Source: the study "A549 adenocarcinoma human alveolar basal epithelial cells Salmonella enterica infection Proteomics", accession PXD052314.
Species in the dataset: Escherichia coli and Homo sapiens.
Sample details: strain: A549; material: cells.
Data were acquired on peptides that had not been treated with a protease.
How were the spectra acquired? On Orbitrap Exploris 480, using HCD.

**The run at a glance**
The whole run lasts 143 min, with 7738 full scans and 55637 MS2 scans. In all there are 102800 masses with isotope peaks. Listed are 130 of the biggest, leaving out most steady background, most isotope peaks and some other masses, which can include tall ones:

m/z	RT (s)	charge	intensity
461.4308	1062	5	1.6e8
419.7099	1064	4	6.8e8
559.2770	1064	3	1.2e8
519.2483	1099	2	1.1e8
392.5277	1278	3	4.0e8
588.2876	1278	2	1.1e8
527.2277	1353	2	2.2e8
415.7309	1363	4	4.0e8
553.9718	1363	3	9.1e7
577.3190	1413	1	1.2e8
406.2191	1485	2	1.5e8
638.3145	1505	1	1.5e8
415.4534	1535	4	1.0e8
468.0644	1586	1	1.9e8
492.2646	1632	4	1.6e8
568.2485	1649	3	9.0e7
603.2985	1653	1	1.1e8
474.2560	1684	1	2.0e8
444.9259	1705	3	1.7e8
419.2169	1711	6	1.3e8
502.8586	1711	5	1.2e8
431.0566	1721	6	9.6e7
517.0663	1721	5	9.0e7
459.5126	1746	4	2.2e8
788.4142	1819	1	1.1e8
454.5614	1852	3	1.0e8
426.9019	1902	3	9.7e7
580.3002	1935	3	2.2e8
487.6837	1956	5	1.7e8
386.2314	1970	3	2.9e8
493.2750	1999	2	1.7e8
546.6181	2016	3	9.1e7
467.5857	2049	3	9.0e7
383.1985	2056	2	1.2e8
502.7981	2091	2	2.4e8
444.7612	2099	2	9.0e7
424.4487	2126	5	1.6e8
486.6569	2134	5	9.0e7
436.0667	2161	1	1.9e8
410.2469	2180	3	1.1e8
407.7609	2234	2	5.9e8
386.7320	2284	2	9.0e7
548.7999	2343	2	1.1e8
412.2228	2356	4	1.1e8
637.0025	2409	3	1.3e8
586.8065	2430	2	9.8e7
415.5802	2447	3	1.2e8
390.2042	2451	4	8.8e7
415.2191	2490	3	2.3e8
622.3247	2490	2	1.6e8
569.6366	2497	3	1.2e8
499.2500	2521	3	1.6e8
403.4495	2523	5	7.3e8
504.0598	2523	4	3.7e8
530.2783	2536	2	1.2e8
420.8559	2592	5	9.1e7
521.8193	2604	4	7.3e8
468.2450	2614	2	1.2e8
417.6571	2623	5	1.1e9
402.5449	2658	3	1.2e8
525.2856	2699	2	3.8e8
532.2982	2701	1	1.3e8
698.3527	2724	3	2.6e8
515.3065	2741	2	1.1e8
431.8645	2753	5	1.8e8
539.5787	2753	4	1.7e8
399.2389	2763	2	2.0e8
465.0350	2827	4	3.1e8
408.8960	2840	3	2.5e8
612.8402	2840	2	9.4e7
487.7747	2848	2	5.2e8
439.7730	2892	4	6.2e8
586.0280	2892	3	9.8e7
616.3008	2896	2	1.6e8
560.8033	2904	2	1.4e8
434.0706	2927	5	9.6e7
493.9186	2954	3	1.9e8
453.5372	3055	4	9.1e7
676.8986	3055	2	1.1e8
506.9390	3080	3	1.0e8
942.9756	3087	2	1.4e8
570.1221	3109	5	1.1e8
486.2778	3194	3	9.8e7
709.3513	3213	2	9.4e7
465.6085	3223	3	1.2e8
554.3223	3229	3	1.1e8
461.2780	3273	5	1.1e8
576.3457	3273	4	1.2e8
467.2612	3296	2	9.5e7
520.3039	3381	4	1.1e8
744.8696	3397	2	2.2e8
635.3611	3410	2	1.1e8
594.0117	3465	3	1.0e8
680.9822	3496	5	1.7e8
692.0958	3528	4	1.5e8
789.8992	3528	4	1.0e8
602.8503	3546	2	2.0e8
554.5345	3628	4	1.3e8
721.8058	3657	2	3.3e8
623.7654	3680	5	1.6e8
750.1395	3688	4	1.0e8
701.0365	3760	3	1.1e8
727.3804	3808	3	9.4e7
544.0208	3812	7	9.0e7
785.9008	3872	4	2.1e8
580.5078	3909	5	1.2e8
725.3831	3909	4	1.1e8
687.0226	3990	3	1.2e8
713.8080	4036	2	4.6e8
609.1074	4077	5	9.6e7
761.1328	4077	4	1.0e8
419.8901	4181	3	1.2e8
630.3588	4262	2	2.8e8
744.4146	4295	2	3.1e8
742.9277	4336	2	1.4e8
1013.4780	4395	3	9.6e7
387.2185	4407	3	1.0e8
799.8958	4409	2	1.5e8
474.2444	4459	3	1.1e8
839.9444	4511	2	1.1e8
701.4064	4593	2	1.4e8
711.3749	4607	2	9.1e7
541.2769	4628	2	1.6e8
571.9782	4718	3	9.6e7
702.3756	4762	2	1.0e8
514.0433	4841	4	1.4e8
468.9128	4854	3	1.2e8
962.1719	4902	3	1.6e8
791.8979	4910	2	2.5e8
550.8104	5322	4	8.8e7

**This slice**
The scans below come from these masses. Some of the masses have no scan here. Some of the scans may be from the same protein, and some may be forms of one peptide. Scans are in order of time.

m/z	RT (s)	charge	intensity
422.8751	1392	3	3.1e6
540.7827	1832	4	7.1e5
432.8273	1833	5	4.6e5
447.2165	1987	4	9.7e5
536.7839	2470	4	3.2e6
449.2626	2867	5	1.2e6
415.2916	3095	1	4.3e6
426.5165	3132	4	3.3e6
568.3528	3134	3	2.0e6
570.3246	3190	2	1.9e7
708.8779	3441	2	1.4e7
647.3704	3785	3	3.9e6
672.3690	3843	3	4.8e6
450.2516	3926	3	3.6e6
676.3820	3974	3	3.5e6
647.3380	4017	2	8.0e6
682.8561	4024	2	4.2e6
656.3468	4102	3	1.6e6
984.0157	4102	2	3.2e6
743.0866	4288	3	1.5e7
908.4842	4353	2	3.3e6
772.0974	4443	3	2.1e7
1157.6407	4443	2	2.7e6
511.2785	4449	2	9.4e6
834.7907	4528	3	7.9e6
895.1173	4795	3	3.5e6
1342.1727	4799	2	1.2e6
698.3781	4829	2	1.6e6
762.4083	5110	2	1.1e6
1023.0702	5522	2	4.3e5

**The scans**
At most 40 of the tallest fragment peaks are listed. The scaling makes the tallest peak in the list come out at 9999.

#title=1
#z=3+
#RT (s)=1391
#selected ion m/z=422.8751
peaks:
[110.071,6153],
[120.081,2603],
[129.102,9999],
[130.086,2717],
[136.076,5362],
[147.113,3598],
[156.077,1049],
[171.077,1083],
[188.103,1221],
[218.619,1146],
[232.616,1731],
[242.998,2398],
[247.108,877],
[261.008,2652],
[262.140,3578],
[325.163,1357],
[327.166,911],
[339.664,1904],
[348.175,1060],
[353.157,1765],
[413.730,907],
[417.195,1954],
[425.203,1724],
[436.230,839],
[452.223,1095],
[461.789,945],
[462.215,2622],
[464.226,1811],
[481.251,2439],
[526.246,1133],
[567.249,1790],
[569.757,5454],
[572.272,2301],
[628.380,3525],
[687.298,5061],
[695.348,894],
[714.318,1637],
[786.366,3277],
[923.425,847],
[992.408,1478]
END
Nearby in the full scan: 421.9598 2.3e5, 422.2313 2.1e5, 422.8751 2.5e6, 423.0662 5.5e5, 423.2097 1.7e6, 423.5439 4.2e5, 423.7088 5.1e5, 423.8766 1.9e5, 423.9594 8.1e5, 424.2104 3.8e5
Annotated peaks: 147.113 = y1, 262.140 = y2, 425.203 = y3, 572.272 = y4, 687.298 = y5, 786.366 = y6, 923.425 = y7, 462.215 = y7^2, 526.246 = y9^2, 569.757 = y10^2, 481.251 = b5, 695.348 = b7, 348.175 = b7^2, 129.102 = y1-H2O, 130.086 = y1-NH3, 327.166 = b4-NH3, 464.226 = b5-NH3, 232.616 = b5-NH3^2, 339.664 = b7-NH3^2, 417.195 = p-NH3^3, 353.157 = int SGAH, 110.071 = H immonium, 120.081 = F immonium, 136.076 = Y immonium
Ranking:
1. KSGAHVDFYDK	0.99

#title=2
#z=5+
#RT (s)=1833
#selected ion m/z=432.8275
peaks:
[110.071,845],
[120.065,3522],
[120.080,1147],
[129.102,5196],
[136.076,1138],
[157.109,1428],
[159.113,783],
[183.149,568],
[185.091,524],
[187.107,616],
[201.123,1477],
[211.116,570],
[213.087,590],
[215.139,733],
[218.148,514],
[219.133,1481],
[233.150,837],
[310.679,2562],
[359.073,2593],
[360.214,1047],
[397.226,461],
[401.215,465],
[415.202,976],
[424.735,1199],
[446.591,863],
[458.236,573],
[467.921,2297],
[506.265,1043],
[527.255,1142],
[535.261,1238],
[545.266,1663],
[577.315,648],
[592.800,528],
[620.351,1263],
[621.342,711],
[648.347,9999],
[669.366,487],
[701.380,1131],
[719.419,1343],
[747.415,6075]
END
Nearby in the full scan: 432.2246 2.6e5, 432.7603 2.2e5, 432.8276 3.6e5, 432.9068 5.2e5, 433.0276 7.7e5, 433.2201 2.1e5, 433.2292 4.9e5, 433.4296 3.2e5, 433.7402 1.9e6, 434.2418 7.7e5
Annotated peaks: 218.148 = y2, 397.226 = y10^3, 701.380 = y12^2, 467.921 = y12^3, 506.265 = y13^3, 458.236 = b4, 545.266 = b5, 201.123 = y2-NH3, 211.116 = b2-NH3, 527.255 = b5-H2O
Ranking:
1. ARETSVDPDM(ox)RKGLQELKA	0.90

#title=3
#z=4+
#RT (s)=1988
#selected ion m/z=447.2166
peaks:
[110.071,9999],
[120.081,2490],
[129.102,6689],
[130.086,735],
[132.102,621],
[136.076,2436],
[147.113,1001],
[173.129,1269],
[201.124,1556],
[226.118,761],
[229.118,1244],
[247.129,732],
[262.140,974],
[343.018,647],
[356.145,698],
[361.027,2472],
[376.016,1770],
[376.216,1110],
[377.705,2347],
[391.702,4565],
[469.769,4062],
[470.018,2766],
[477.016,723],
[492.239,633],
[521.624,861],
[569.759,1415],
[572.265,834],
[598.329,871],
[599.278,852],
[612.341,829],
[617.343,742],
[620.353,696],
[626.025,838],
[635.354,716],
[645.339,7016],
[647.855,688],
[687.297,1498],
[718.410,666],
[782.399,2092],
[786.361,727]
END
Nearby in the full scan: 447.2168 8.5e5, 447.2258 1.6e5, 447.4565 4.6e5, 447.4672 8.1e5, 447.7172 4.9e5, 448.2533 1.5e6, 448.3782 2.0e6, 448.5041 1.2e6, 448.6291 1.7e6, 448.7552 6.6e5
Relative to scan 1, the neutral mass is about 519.23 Da heavier. The peaks in common include that scan's y1, y2, y4, y5, y6 and y10^2.
Annotated peaks: 147.113 = y1, 262.140 = y2, 572.265 = y4, 687.297 = y5, 786.361 = y6, 569.759 = y10^2, 129.102 = y1-H2O, 130.086 = y1-NH3, 226.118 = b2-H2O, 356.145 = b3-NH3, 492.239 = b9-NH3^2, 599.278 = b11-NH3^2, 110.071 = H immonium, 120.081 = F immonium, 136.076 = Y immonium
Ranking:
1. KDEFKSGAHVDFYDK	0.90

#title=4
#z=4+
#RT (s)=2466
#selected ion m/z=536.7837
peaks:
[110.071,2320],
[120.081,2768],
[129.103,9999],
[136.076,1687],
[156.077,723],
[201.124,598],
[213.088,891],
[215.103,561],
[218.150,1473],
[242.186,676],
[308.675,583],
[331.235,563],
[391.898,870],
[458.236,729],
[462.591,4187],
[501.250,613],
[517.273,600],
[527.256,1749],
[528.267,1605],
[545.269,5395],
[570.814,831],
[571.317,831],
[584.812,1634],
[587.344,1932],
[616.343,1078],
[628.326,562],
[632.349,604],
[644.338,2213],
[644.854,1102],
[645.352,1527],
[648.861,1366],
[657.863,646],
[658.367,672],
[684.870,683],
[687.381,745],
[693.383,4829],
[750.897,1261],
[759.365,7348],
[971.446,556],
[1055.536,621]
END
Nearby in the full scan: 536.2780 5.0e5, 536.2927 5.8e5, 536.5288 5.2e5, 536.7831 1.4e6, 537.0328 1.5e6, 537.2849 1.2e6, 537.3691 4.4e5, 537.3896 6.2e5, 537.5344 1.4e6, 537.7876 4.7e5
Compared with scan 2, this peptide measures about 16.00 Da lighter. Recurring here: that scan's b4, b5 and y2. Shifted by that mass, divided by the ion's charge: scan 2's y10^3 to 391.898, y12^2 to 693.383, y12^3 to 462.591.
Annotated peaks: 218.150 = y2, 331.235 = y3, 587.344 = y10^2, 391.898 = y10^3, 644.854 = y11^2, 693.383 = y12^2, 462.591 = y12^3, 750.897 = y13^2, 458.236 = b4, 545.269 = b5, 644.338 = b6, 759.365 = b7, 971.446 = b9, 201.124 = y2-NH3, 684.870 = y12-NH3^2, 527.256 = b5-H2O, 517.273 = a5, 616.343 = a6, 213.088 = int DP, 215.103 = int VD, 242.186 = int LK, 628.326 = int PDMRK, 645.352 = y11^2 isotope
Ranking:
1. ARETSVDPDMRKGLQELKA	0.90

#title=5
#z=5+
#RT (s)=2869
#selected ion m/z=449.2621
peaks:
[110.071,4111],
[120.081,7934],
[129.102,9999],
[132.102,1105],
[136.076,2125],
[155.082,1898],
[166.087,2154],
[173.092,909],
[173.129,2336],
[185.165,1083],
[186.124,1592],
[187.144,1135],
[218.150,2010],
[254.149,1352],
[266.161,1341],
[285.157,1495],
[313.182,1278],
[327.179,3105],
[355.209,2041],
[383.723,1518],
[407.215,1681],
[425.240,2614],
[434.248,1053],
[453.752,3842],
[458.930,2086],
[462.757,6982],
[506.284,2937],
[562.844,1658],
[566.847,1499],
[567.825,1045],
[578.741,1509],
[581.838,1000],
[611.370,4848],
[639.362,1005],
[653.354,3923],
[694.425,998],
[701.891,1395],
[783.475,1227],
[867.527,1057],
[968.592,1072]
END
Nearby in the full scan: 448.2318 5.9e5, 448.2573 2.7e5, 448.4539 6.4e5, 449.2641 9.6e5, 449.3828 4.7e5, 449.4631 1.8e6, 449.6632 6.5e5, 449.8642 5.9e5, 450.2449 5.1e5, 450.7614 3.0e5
Annotated peaks: 218.150 = y2, 355.209 = y3, 783.475 = y7, 968.592 = y9, 562.844 = y11^2, 611.370 = y12^2, 407.215 = b3, 506.284 = b4, 653.354 = b5, 327.179 = b5^2, 383.723 = b6^2, 434.248 = b7^2, 462.757 = b8^2, 425.240 = b7-H2O^2, 453.752 = b8-H2O^2, 155.082 = int GP, 186.124 = int GK, 254.149 = int PGV, 266.161 = int HK, 110.071 = H immonium, 120.081 = F immonium
Ranking:
1. (ac)-ARHVFLTGPPGVGKTTLIHKA	0.99

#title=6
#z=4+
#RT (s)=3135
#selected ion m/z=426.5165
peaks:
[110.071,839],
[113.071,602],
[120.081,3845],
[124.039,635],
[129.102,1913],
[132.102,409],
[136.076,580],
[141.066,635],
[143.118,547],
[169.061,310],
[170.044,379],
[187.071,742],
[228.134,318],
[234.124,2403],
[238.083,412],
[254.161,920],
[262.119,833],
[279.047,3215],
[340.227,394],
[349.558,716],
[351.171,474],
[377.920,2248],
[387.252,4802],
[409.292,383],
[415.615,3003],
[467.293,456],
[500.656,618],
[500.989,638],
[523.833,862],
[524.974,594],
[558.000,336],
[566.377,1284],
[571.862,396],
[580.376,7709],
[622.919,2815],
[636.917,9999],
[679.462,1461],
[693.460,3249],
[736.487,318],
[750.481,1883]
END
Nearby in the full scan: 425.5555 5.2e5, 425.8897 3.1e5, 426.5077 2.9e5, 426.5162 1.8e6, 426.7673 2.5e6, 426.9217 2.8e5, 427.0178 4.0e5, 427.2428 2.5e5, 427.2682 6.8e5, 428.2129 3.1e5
Annotated peaks: 254.161 = b2, 467.293 = b8^2, 523.833 = b9^2, 349.558 = b9^3, 580.376 = b10^2, 387.252 = b10^3, 636.917 = b11^2, 693.460 = b12^2, 750.481 = b13^2, 500.656 = b13^3, 187.071 = y2-NH3, 571.862 = b10-NH3^2, 228.134 = int IN, 500.989 = b13^3 isotope
Ranking:
1. PRPKGLQRLLLINNA	0.99

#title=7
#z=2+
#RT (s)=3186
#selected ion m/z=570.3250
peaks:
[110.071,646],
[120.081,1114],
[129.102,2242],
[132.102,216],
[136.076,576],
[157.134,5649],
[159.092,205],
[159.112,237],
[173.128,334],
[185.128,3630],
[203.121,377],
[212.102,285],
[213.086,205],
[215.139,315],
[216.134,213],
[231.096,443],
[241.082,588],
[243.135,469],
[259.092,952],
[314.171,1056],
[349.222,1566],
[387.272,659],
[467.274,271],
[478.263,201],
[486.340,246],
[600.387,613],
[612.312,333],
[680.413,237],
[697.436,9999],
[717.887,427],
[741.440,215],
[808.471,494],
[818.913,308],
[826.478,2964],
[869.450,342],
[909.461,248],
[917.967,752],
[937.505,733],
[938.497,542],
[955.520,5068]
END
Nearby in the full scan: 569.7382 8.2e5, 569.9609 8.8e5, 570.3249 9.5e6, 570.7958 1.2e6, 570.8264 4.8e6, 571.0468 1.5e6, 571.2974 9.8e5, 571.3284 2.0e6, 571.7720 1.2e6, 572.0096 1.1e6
Annotated peaks: 132.102 = y1, 387.272 = y3, 486.340 = y4, 600.387 = y5, 697.436 = y6, 349.222 = y6^2, 826.478 = y7, 955.520 = y8, 478.263 = y8^2, 185.128 = b2, 314.171 = b3, 680.413 = y6-NH3, 808.471 = y7-H2O, 937.505 = y8-H2O, 938.497 = y8-NH3, 157.134 = a2, 212.102 = int PN, 215.139 = int LE-CO, 231.096 = int EE-CO, 241.082 = int EE-H2O, 243.135 = int LE, 259.092 = int EE, 467.274 = int PNVR
Ranking:
1. ALEEPNVRVL	0.99

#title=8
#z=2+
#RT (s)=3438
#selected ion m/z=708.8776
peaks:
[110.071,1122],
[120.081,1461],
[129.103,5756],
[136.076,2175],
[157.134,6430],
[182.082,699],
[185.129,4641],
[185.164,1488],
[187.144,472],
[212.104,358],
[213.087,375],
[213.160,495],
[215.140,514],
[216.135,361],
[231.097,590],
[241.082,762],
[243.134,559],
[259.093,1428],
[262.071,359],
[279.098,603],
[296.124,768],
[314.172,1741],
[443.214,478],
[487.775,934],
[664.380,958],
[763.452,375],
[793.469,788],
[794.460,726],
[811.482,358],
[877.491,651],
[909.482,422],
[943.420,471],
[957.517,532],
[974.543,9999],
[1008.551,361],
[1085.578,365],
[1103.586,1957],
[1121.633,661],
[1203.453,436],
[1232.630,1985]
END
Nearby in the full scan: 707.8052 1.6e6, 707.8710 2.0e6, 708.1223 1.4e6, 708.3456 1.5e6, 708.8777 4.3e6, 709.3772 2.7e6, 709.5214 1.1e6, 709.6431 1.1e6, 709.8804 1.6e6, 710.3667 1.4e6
Compared with scan 7, the neutral mass is about 277.11 Da heavier. Recurring here: that scan's b2 and b3. Moved by the same mass, divided by the ion's charge: that scan's y3 to 664.380 (y5 here), y4 to 763.452 (y6 here), y5 to 877.491 (y7 here), y6 to 974.543 (y8 here), y6^2 to 487.775 (y8^2 here).
Annotated peaks: 182.082 = y1, 296.124 = y2, 664.380 = y5, 763.452 = y6, 877.491 = y7, 974.543 = y8, 487.775 = y8^2, 1103.586 = y9, 1232.630 = y10, 185.129 = b2, 314.172 = b3, 443.214 = b4, 909.482 = b8, 1008.551 = b9, 1121.633 = b10, 279.098 = y2-NH3, 957.517 = y8-NH3, 1085.578 = y9-H2O, 157.134 = a2, 185.164 = int VL-CO, 212.104 = int PN, 213.160 = int VL, 215.140 = int LE-CO, 231.097 = int EE-CO, 241.082 = int EE-H2O, 243.134 = int LE, 259.093 = int EE, 136.076 = Y immonium
Ranking:
1. ALEEPNVRVLNY	0.99

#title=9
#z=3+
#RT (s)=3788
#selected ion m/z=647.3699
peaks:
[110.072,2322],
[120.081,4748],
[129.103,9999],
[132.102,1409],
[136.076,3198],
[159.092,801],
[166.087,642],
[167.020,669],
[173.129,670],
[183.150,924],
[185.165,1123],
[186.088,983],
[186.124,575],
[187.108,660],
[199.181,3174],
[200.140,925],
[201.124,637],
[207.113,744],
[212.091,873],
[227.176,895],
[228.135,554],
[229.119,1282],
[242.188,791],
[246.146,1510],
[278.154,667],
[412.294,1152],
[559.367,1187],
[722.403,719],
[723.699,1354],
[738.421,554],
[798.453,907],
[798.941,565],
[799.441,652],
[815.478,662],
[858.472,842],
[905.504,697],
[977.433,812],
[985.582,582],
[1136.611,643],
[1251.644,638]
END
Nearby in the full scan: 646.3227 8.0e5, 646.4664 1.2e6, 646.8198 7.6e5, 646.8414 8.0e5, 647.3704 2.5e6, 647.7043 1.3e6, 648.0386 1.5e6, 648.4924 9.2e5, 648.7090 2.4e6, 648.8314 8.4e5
Annotated peaks: 132.102 = y1, 246.146 = y2, 815.478 = y7, 985.582 = y9, 412.294 = b4, 559.367 = b5, 858.472 = b8, 798.453 = b15^2, 228.135 = y2-H2O, 229.119 = y2-NH3, 185.165 = a2, 120.081 = F immonium
Ranking:
1. VLKAFPDSPGLNRTVVNI	0.90

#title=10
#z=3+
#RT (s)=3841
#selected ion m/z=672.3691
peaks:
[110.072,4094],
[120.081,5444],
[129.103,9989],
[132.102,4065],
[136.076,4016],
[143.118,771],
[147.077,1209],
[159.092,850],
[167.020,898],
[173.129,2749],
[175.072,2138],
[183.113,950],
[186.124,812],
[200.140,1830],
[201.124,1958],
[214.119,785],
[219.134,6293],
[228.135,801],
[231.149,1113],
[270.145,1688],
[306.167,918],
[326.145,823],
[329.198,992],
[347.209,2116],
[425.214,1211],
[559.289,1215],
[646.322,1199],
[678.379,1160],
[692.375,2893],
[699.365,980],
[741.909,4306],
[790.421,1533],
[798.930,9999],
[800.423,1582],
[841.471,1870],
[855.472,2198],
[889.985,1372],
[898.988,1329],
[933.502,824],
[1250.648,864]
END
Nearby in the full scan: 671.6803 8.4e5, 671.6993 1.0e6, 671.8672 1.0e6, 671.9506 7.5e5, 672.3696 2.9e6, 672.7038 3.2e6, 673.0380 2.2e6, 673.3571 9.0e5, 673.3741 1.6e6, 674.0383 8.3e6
Annotated peaks: 132.102 = y1, 219.134 = y2, 306.167 = y3, 200.140 = b2, 347.209 = b3, 559.289 = b5, 646.322 = b6, 692.375 = b13^2, 741.909 = b14^2, 798.930 = b15^2, 855.472 = b16^2, 898.988 = b17^2, 201.124 = y2-H2O, 183.113 = b2-NH3, 329.198 = b3-H2O, 214.119 = b4-NH3^2, 790.421 = b15-NH3^2, 889.985 = b17-H2O^2, 933.502 = b18-H2O^2, 147.077 = int SS-CO, 175.072 = int SS, 228.135 = int LN, 120.081 = F immonium
Ranking:
1. KAFPDSPGLNRTVVNISSL	0.99

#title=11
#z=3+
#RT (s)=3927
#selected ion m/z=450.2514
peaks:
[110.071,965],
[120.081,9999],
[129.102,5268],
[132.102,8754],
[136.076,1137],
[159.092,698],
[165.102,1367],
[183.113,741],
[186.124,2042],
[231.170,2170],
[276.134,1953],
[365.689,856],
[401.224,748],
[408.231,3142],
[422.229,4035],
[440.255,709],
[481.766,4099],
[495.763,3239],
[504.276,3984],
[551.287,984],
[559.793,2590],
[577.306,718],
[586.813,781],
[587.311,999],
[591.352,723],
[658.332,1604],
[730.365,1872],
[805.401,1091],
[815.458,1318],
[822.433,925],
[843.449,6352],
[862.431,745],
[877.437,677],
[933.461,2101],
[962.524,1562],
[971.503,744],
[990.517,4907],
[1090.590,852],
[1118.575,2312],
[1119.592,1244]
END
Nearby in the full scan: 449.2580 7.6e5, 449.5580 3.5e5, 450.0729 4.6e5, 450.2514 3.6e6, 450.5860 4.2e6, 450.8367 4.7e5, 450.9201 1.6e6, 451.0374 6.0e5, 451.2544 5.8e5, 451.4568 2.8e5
Annotated peaks: 132.102 = y1, 231.170 = y2, 186.124 = b2, 730.365 = b7, 365.689 = b7^2, 843.449 = b8, 422.229 = b8^2, 990.517 = b9, 495.763 = b9^2, 1118.575 = b10, 559.793 = b10^2, 120.081 = b3-H2O^2, 815.458 = a8, 962.524 = a9, 1090.590 = a10, 276.134 = int FQ
Ranking:
1. GKAARDMLFQVL	0.99

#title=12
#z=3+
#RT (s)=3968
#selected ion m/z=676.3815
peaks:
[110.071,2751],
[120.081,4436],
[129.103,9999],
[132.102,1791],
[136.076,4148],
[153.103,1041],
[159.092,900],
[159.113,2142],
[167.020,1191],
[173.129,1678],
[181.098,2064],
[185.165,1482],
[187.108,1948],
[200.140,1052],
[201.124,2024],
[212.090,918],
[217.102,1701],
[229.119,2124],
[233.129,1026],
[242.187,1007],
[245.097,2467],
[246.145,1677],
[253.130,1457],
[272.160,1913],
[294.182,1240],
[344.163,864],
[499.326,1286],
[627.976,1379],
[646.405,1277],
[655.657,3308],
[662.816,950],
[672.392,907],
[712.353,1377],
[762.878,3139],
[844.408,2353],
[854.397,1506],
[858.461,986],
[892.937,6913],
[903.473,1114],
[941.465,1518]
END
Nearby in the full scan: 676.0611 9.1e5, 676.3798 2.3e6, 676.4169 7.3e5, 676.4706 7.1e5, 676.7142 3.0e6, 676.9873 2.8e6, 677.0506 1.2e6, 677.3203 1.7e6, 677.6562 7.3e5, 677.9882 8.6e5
Against scan 9, the neutral mass is about 87.03 Da heavier. Shared peaks include that scan's y1 and y2. Shifted by that mass: scan 9's b4 to 499.326 (b5 here).
Annotated peaks: 132.102 = y1, 246.145 = y2, 187.108 = b2, 499.326 = b5, 229.119 = y2-NH3, 159.113 = a2, 120.081 = F immonium
Ranking:
1. SVLKAFPDSPGLNRTVVNI	0.90

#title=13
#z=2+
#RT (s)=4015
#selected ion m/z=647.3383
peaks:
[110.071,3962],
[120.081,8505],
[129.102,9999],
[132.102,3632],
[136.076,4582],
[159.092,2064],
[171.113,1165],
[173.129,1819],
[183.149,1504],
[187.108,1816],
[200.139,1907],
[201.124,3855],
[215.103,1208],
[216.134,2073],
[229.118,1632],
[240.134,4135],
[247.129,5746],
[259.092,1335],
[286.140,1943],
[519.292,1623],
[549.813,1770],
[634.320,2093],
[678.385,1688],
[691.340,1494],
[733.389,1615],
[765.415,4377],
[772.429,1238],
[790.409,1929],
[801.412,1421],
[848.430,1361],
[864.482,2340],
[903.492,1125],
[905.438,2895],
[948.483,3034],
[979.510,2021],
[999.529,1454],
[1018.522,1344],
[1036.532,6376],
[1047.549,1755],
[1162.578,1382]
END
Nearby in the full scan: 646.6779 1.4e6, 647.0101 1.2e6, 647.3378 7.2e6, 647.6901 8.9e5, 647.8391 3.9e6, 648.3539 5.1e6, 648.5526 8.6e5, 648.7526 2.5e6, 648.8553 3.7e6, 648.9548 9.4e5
Annotated peaks: 132.102 = y1, 247.129 = y2, 678.385 = y6, 765.415 = y7, 864.482 = y8, 979.510 = y9, 1036.532 = y10, 801.412 = b9, 948.483 = b10, 1047.549 = b11, 1162.578 = b12, 229.118 = y2-H2O, 1018.522 = y10-H2O, 240.134 = b3-H2O, 171.113 = int LG, 173.129 = int SL-CO, 187.108 = int VS, 201.124 = int SL, 215.103 = int DV, 216.134 = int SK, 286.140 = int LGD, 120.081 = F immonium
Ranking:
1. GSLGDVSKGFVDL	0.99

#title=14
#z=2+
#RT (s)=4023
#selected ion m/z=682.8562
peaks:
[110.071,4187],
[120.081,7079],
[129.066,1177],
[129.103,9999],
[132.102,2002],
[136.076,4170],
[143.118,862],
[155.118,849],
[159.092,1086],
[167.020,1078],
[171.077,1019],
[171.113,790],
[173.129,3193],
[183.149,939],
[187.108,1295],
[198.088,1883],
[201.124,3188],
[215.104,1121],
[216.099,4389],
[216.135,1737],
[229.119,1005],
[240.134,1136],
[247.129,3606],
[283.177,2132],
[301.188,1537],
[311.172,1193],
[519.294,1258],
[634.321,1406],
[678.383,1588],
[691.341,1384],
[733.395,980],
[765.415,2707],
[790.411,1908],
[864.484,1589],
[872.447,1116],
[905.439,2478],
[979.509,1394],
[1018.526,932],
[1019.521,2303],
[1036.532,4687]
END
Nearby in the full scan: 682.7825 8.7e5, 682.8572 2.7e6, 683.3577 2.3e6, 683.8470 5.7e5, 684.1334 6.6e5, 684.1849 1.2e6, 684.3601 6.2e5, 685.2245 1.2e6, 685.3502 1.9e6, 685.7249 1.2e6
Relative to scan 13, this peptide measures about 71.04 Da heavier. Shared peaks include scan 13's y1, y2, y6, y7, y8, y9 and y10. Shifted by that mass: scan 13's b9 to 872.447 (b10 here), b10 to 1019.521 (b11 here).
Annotated peaks: 132.102 = y1, 247.129 = y2, 678.383 = y6, 765.415 = y7, 864.484 = y8, 979.509 = y9, 1036.532 = y10, 129.066 = b2, 216.099 = b3, 872.447 = b10, 1019.521 = b11, 229.119 = y2-H2O, 1018.526 = y10-H2O, 198.088 = b3-H2O, 311.172 = b4-H2O, 143.118 = int LG-CO, 171.113 = int LG, 173.129 = int SL-CO, 187.108 = int VS, 201.124 = int SL, 215.104 = int DV, 216.135 = int SK, 120.081 = F immonium
Ranking:
1. AGSLGDVSKGFVDL	0.99

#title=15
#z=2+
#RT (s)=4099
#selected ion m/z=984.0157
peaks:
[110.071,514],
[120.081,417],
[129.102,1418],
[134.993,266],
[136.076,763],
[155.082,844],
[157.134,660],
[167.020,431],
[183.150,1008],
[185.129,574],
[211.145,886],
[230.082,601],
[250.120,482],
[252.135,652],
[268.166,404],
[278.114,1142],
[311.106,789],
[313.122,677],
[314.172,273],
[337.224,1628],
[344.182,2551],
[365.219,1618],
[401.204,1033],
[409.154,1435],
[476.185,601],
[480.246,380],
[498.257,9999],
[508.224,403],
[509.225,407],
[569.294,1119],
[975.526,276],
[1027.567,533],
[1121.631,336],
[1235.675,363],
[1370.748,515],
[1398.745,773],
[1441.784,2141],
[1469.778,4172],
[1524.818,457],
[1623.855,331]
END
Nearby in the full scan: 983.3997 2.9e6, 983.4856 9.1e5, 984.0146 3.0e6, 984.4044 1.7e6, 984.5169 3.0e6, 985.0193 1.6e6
Against scan 8, this peptide measures about 550.28 Da heavier. Recurring here: scan 8's b2, b3 and b10. Moved by the same mass: that scan's y8 to 1524.818 (y14 here).
Annotated peaks: 344.182 = y3, 401.204 = y4, 498.257 = y5, 569.294 = y6, 1524.818 = y14, 185.129 = b2, 314.172 = b3, 1121.631 = b10, 1235.675 = b11, 1398.745 = b12, 1469.778 = b13, 1623.855 = b15, 480.246 = y5-H2O, 157.134 = a2, 1370.748 = a12, 1441.784 = a13, 155.082 = int PG, 183.150 = int PL-CO, 211.145 = int PL, 250.120 = int NY-CO, 252.135 = int PGP, 268.166 = int GPL, 278.114 = int NY, 365.219 = int PGPL, 136.076 = Y immonium
Ranking:
1. ALEEPNVRVLNYAPGPLD	0.99

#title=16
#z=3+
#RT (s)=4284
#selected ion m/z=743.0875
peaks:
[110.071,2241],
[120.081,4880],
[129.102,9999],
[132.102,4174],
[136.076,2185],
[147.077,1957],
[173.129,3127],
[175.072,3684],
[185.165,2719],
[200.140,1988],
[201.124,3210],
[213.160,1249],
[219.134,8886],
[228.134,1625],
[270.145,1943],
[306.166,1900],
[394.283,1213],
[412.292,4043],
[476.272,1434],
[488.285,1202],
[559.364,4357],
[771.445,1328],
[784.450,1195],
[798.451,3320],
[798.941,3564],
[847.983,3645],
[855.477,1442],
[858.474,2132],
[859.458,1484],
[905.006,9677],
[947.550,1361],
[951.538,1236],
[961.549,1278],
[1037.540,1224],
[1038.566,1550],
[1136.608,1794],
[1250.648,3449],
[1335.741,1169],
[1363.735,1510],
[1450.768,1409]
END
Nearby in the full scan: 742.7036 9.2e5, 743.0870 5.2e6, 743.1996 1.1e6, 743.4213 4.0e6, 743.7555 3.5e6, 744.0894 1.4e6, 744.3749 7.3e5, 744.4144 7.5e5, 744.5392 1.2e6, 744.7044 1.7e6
Relative to scan 10, the neutral mass is about 212.16 Da heavier. The peaks in common include scan 10's y1, y2 and y3. Moved by the same mass, divided by the ion's charge: that scan's b2 to 412.292 (b4 here), b3 to 559.364 (b5 here), b5 to 771.445 (b7 here), b6 to 858.474 (b8 here), b13^2 to 798.451 (b15^2 here).
Annotated peaks: 132.102 = y1, 219.134 = y2, 306.166 = y3, 213.160 = b2, 412.292 = b4, 559.364 = b5, 771.445 = b7, 858.474 = b8, 798.451 = b15^2, 847.983 = b16^2, 905.006 = b17^2, 961.549 = b18^2, 201.124 = y2-H2O, 394.283 = b4-H2O, 185.165 = a2, 147.077 = int SS-CO, 175.072 = int SS, 200.140 = int KA, 228.134 = int LN, 120.081 = F immonium
Ranking:
1. VLKAFPDSPGLNRTVVNISSL	0.99

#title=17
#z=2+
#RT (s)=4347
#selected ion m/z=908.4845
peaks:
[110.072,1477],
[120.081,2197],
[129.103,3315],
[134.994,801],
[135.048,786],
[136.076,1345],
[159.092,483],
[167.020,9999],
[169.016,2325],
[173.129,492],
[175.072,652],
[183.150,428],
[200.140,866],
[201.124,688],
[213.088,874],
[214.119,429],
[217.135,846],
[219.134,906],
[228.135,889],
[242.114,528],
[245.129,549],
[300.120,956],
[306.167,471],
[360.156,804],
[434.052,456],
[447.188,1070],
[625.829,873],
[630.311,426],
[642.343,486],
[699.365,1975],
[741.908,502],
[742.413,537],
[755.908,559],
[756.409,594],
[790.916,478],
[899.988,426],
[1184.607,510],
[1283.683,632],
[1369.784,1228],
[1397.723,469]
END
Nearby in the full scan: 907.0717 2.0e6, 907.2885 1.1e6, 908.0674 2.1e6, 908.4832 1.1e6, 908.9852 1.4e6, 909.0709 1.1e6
Compared with scan 10, the neutral mass is about 199.13 Da lighter. The peaks in common include scan 10's y2 and y3. Shifted by that mass, divided by the ion's charge: that scan's b5 to 360.156 (b3 here), b6 to 447.188 (b4 here), b14^2 to 642.343 (b12^2 here), b15^2 to 699.365 (b13^2 here), b16^2 to 755.908 (b14^2 here).
Annotated peaks: 219.134 = y2, 306.167 = y3, 1369.784 = y13, 245.129 = b2, 360.156 = b3, 447.188 = b4, 1184.607 = b11, 1283.683 = b12, 642.343 = b12^2, 1397.723 = b13, 699.365 = b13^2, 755.908 = b14^2, 201.124 = y2-H2O, 790.916 = b15-NH3^2, 217.135 = a2, 242.114 = int SPG, 300.120 = int PDS, 120.081 = F immonium, 756.409 = b14^2 isotope
Ranking:
1. FPDSPGLNRTVVNISSL	0.99

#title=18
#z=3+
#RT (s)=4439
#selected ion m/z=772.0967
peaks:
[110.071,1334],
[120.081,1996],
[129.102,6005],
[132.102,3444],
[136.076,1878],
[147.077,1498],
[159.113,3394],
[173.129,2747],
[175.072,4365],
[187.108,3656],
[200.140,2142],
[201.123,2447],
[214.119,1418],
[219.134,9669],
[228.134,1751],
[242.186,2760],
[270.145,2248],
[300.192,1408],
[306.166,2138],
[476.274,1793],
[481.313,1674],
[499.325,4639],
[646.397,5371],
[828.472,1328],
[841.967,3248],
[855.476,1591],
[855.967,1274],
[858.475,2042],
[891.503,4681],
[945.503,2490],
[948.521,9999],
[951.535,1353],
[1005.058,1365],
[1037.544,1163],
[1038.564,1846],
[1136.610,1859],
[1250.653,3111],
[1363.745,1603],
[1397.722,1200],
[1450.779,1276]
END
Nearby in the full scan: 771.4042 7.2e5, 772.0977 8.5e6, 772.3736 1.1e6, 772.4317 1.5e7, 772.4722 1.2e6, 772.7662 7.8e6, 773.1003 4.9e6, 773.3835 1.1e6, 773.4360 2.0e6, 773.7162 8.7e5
Against scan 16, the neutral mass is about 87.03 Da heavier. The peaks in common include that scan's y1, y2 and y3. Shifted by that mass: that scan's b2 to 300.192 (b3 here), b4 to 499.325 (b5 here), b5 to 646.397 (b6 here), b7 to 858.475 (b8 here), b8 to 945.503 (b9 here).
Annotated peaks: 132.102 = y1, 219.134 = y2, 306.166 = y3, 187.108 = b2, 300.192 = b3, 499.325 = b5, 646.397 = b6, 858.475 = b8, 945.503 = b9, 841.967 = b16^2, 891.503 = b17^2, 948.521 = b18^2, 1005.058 = b19^2, 201.123 = y2-H2O, 481.313 = b5-H2O, 159.113 = a2, 147.077 = int SS-CO, 175.072 = int SS, 200.140 = int KA, 214.119 = int VN, 228.134 = int LN, 242.186 = int LK, 120.081 = F immonium
Ranking:
1. SVLKAFPDSPGLNRTVVNISSL	0.99

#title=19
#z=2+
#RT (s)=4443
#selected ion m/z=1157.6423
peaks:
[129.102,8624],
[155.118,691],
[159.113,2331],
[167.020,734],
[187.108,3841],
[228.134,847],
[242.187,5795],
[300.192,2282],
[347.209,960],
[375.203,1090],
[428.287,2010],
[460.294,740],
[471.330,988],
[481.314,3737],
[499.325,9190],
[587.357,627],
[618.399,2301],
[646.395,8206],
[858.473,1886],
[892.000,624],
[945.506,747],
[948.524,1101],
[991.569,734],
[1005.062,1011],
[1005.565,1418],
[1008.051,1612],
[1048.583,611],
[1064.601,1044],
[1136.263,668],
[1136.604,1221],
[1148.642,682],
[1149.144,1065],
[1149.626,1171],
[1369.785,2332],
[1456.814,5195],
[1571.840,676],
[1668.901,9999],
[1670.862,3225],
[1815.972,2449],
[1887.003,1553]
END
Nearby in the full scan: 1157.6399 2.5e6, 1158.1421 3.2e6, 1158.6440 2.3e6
Same neutral mass as scan 18, in a different charge state and at about the same time. The peaks in common include scan 18's b2, b3, b5, b6, b8, b9, b18^2 and b19^2.
Annotated peaks: 1369.785 = y13, 1456.814 = y14, 1571.840 = y15, 1668.901 = y16, 1815.972 = y17, 1887.003 = y18, 1008.051 = y19^2, 1064.601 = y20^2, 187.108 = b2, 300.192 = b3, 428.287 = b4, 499.325 = b5, 646.395 = b6, 858.473 = b8, 945.506 = b9, 948.524 = b18^2, 1005.062 = b19^2, 1048.583 = b20^2, 481.314 = b5-H2O, 159.113 = a2, 471.330 = a5, 618.399 = a6, 1148.642 = p-H2O^2, 228.134 = int LN, 242.187 = int LK, 347.209 = int KAF, 460.294 = int LKAF, 1005.565 = b19^2 isotope, 1149.144 = p-H2O^2 isotope
Ranking:
1. SVLKAFPDSPGLNRTVVNISSL	0.99

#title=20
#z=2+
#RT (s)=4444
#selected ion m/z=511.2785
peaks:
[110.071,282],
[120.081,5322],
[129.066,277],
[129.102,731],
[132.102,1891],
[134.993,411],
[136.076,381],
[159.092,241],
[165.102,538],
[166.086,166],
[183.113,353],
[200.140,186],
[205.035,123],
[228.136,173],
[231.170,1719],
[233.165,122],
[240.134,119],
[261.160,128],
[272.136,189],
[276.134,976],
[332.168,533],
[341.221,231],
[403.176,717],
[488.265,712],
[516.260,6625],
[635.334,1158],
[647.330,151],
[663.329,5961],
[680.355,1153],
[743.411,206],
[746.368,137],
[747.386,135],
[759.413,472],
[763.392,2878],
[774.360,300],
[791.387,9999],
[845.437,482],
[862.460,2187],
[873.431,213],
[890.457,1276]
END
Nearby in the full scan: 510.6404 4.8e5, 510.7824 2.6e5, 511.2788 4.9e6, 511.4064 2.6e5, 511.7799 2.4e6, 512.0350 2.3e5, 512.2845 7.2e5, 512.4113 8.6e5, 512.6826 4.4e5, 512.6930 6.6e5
Relative to scan 11, this peptide measures about 327.19 Da lighter. Recurring here: that scan's y1 and y2. Shifted by that mass, divided by the ion's charge: that scan's b7 to 403.176 (b3 here), b8 to 516.260 (b4 here), b9 to 663.329 (b5 here), b9^2 to 332.168 (b5^2 here), b10 to 791.387 (b6 here).
Annotated peaks: 132.102 = y1, 231.170 = y2, 272.136 = b2, 403.176 = b3, 516.260 = b4, 663.329 = b5, 332.168 = b5^2, 791.387 = b6, 890.457 = b7, 341.221 = y3-H2O, 774.360 = b6-NH3, 873.431 = b7-NH3, 488.265 = a4, 635.334 = a5, 763.392 = a6, 862.460 = a7, 200.140 = int QV-CO, 228.136 = int QV, 233.165 = int LF-CO, 261.160 = int LF, 276.134 = int FQ, 120.081 = F immonium
Ranking:
1. RDMLFQVL	0.95

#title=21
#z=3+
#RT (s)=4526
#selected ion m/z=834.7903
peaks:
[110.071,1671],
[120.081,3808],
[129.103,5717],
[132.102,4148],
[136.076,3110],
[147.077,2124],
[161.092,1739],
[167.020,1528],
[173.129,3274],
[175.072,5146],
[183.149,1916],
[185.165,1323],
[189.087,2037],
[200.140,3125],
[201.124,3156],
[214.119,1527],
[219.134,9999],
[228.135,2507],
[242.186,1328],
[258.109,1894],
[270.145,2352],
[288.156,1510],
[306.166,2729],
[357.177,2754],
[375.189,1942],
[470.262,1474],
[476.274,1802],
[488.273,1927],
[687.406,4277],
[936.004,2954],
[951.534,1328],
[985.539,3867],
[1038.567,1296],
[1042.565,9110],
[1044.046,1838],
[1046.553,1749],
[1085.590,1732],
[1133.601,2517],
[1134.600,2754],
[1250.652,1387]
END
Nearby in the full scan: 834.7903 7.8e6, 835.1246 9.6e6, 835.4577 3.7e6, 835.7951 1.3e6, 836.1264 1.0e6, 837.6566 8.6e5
Compared with scan 19, the neutral mass is about 188.08 Da heavier. Moved by the same mass, divided by the ion's charge: scan 19's b2 to 375.189 (b4 here), b3 to 488.273 (b5 here), b5 to 687.406 (b7 here), b8 to 1046.553 (b10 here), b18^2 to 1042.565 (b20^2 here).
Annotated peaks: 132.102 = y1, 219.134 = y2, 306.166 = y3, 189.087 = b2, 375.189 = b4, 488.273 = b5, 687.406 = b7, 1046.553 = b10, 936.004 = b18^2, 985.539 = b19^2, 1042.565 = b20^2, 201.124 = y2-H2O, 288.156 = y3-H2O, 1085.590 = y10-NH3, 258.109 = b3-H2O, 357.177 = b4-H2O, 470.262 = b5-H2O, 161.092 = a2, 147.077 = int SS-CO, 175.072 = int SS, 200.140 = int KA, 214.119 = int VN, 228.135 = int LN, 242.186 = int LK, 120.081 = F immonium
Ranking:
1. TSSVLKAFPDSPGLNRTVVNISSL	0.99

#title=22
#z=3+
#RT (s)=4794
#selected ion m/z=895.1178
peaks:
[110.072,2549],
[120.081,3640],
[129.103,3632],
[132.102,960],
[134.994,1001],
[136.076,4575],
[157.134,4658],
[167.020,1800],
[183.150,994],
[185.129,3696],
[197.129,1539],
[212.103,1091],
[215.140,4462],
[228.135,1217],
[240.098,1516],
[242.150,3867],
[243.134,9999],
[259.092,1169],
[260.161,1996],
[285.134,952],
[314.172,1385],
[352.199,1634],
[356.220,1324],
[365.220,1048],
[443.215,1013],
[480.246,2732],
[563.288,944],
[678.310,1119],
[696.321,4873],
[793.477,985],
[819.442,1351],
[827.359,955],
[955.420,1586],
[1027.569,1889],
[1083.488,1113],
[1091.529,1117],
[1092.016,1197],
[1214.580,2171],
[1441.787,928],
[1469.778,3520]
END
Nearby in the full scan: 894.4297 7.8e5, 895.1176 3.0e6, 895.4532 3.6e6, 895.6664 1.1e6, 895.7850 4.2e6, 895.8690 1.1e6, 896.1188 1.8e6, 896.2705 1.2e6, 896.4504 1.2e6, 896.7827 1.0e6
Compared with scan 15, the neutral mass is about 716.31 Da heavier. Shared peaks include scan 15's b2, b3 and b13. Shifted by that mass: scan 15's y5 to 1214.580 (y11 here).
Annotated peaks: 132.102 = y1, 260.161 = y2, 1214.580 = y11, 185.129 = b2, 314.172 = b3, 443.215 = b4, 1469.778 = b13, 242.150 = y2-H2O, 243.134 = y2-NH3, 157.134 = a2, 1441.787 = a13, 365.220 = int PGPL, 480.246 = int PGPLD, 136.076 = Y immonium
Ranking:
1. ALEEPNVRVLNYAPGPLDTDMQQL	0.90

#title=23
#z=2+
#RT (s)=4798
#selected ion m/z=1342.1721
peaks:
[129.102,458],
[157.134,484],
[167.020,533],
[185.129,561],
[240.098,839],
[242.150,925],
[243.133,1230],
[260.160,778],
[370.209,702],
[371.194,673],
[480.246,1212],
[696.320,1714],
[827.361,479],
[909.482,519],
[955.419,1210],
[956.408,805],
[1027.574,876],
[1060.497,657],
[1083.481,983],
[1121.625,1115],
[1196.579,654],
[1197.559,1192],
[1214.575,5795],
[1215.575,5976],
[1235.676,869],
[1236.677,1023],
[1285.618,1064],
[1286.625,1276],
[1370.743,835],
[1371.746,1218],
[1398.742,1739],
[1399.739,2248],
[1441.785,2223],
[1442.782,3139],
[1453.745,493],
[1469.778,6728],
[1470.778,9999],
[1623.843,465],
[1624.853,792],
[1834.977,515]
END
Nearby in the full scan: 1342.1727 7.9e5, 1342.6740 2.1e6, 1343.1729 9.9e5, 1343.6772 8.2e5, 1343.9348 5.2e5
Same neutral mass as scan 22, in a different charge state and at about the same time. Shared peaks include scan 22's b2, b13, y2 and y11.
Annotated peaks: 260.160 = y2, 1060.497 = y9, 1214.575 = y11, 1285.618 = y12, 185.129 = b2, 909.482 = b8, 1121.625 = b10, 1235.676 = b11, 1398.742 = b12, 1469.778 = b13, 1623.843 = b15, 242.150 = y2-H2O, 243.133 = y2-NH3, 370.209 = y3-H2O, 371.194 = y3-NH3, 1197.559 = y11-NH3, 157.134 = a2, 1370.743 = a12, 1441.785 = a13, 480.246 = int PGPLD, 1215.575 = y11 isotope, 1236.677 = b11 isotope, 1286.625 = y12 isotope, 1371.746 = a12 isotope, 1399.739 = b12 isotope, 1442.782 = a13 isotope, 1470.778 = b13 isotope, 1624.853 = b15 isotope
Ranking:
1. ALEEPNVRVLNYAPGPLDTDMQQL	0.90

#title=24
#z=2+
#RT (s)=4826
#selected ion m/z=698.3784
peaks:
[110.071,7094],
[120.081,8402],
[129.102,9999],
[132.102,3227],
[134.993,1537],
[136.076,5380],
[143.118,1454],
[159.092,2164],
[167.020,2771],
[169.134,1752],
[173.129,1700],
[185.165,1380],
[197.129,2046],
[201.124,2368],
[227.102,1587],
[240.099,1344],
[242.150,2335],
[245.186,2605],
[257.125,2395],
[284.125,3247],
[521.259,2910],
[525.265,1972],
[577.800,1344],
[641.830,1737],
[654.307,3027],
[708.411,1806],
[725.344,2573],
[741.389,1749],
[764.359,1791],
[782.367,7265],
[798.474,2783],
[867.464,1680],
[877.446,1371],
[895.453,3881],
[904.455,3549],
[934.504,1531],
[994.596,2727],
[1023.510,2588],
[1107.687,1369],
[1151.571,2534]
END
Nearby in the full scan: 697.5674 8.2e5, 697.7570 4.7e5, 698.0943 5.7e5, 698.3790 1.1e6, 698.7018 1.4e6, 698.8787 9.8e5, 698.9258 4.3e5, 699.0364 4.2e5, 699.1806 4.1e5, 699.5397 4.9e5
Annotated peaks: 132.102 = y1, 245.186 = y2, 284.125 = b3, 525.265 = b6, 654.307 = b7, 725.344 = b8, 782.367 = b9, 895.453 = b10, 1023.510 = b11, 1151.571 = b12, 764.359 = b9-H2O, 877.446 = b10-H2O, 242.150 = int LGA
Ranking:
1. PADLGAEAGLQQLL	0.99

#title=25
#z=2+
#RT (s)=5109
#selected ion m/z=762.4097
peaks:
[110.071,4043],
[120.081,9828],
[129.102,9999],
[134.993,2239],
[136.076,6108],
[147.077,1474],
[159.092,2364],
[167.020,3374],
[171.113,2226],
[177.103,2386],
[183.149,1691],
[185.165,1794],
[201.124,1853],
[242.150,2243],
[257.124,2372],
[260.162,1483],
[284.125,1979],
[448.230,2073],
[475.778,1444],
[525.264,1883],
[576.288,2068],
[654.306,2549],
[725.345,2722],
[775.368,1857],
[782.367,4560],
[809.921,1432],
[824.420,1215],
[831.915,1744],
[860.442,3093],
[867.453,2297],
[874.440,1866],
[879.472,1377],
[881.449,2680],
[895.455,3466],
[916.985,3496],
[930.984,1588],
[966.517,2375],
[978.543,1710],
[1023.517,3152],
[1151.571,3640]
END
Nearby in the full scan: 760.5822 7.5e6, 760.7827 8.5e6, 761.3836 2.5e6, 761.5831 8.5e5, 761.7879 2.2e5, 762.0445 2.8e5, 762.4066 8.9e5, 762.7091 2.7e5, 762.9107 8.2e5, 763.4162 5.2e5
Against scan 24, the neutral mass is about 128.06 Da heavier. The peaks in common include scan 24's b3, b6, b7, b8, b9, b10, b11 and b12. Shifted by that mass: scan 24's y1 to 260.162 (y3 here).
Annotated peaks: 147.077 = y2, 260.162 = y3, 284.125 = b3, 525.264 = b6, 654.306 = b7, 725.345 = b8, 782.367 = b9, 895.455 = b10, 1023.517 = b11, 1151.571 = b12, 242.150 = y3-H2O, 867.453 = a10
Ranking:
1. PADLGAEAGLQQLLGA	0.99

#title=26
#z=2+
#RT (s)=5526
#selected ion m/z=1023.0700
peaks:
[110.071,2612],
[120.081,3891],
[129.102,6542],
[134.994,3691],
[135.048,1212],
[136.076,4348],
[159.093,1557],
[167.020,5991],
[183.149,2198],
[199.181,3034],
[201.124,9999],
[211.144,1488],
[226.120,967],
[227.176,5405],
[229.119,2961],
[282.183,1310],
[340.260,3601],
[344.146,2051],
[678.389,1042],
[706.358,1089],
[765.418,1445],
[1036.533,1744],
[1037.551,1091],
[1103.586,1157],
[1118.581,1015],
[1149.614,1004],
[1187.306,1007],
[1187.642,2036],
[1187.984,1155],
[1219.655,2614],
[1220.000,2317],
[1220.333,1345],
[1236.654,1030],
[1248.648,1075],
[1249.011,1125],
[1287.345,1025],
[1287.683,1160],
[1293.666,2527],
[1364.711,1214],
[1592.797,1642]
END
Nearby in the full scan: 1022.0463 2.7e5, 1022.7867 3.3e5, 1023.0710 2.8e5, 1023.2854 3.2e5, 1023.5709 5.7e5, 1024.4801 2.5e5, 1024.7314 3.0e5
Against scan 14, this peptide measures about 680.43 Da heavier. Recurring here: scan 14's y6, y7 and y10.
Annotated peaks: 678.389 = y6, 765.418 = y7, 1036.533 = y10, 1149.614 = y11, 1236.654 = y12, 1293.666 = y13, 1364.711 = y14, 1592.797 = y16, 227.176 = b2, 340.260 = b3, 229.119 = y2-H2O, 199.181 = a2, 120.081 = F immonium
Ranking:
1. LLLINNAGSLGDVSKGFVDL	0.99

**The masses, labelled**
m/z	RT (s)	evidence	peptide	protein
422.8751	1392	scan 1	KSGAHVDFYDK	SPR
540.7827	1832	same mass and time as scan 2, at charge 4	ARETSVDPDM(ox)RKGLQELKA	SPR
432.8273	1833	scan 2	ARETSVDPDM(ox)RKGLQELKA	SPR
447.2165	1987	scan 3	KDEFKSGAHVDFYDK	SPR
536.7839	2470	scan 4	ARETSVDPDMRKGLQELKA	SPR
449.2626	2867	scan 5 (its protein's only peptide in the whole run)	(ac)-ARHVFLTGPPGVGKTTLIHKA	NTPCR (rests on one peptide)
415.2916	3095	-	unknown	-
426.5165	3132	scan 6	PRPKGLQRLLLINNA	SPR
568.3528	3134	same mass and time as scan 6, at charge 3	PRPKGLQRLLLINNA	SPR
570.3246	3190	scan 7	ALEEPNVRVL	SPR
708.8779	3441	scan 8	ALEEPNVRVLNY	SPR
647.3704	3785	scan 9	VLKAFPDSPGLNRTVVNI	SPR
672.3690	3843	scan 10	KAFPDSPGLNRTVVNISSL	SPR
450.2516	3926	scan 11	GKAARDMLFQVL	SPR
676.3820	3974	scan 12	SVLKAFPDSPGLNRTVVNI	SPR
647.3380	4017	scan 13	GSLGDVSKGFVDL	SPR
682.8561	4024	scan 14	AGSLGDVSKGFVDL	SPR
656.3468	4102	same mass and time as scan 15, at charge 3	ALEEPNVRVLNYAPGPLD	SPR
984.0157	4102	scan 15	ALEEPNVRVLNYAPGPLD	SPR
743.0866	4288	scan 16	VLKAFPDSPGLNRTVVNISSL	SPR
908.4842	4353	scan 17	FPDSPGLNRTVVNISSL	SPR
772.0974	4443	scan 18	SVLKAFPDSPGLNRTVVNISSL	SPR
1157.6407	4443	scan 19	SVLKAFPDSPGLNRTVVNISSL	SPR
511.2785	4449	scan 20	RDMLFQVL	SPR
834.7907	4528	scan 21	TSSVLKAFPDSPGLNRTVVNISSL	SPR
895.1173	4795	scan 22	ALEEPNVRVLNYAPGPLDTDMQQL	SPR
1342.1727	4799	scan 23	ALEEPNVRVLNYAPGPLDTDMQQL	SPR
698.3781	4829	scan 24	PADLGAEAGLQQLL	SPR
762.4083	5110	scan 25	PADLGAEAGLQQLLGA	SPR
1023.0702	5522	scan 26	LLLINNAGSLGDVSKGFVDL	SPR

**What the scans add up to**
- Scans 1, 2, 3, 4, 6, 7, 8, 9, 10, 11, 12, 13, 14, 15, 16, 17, 18, 19, 20, 21, 22, 23, 24, 25 and 26: 22 peptides of Sepiapterin reductase (SPR, P35270). These scans cover residues 67-82, 87-114, 135-158, 173-227 and 247-261 of its 261 residues.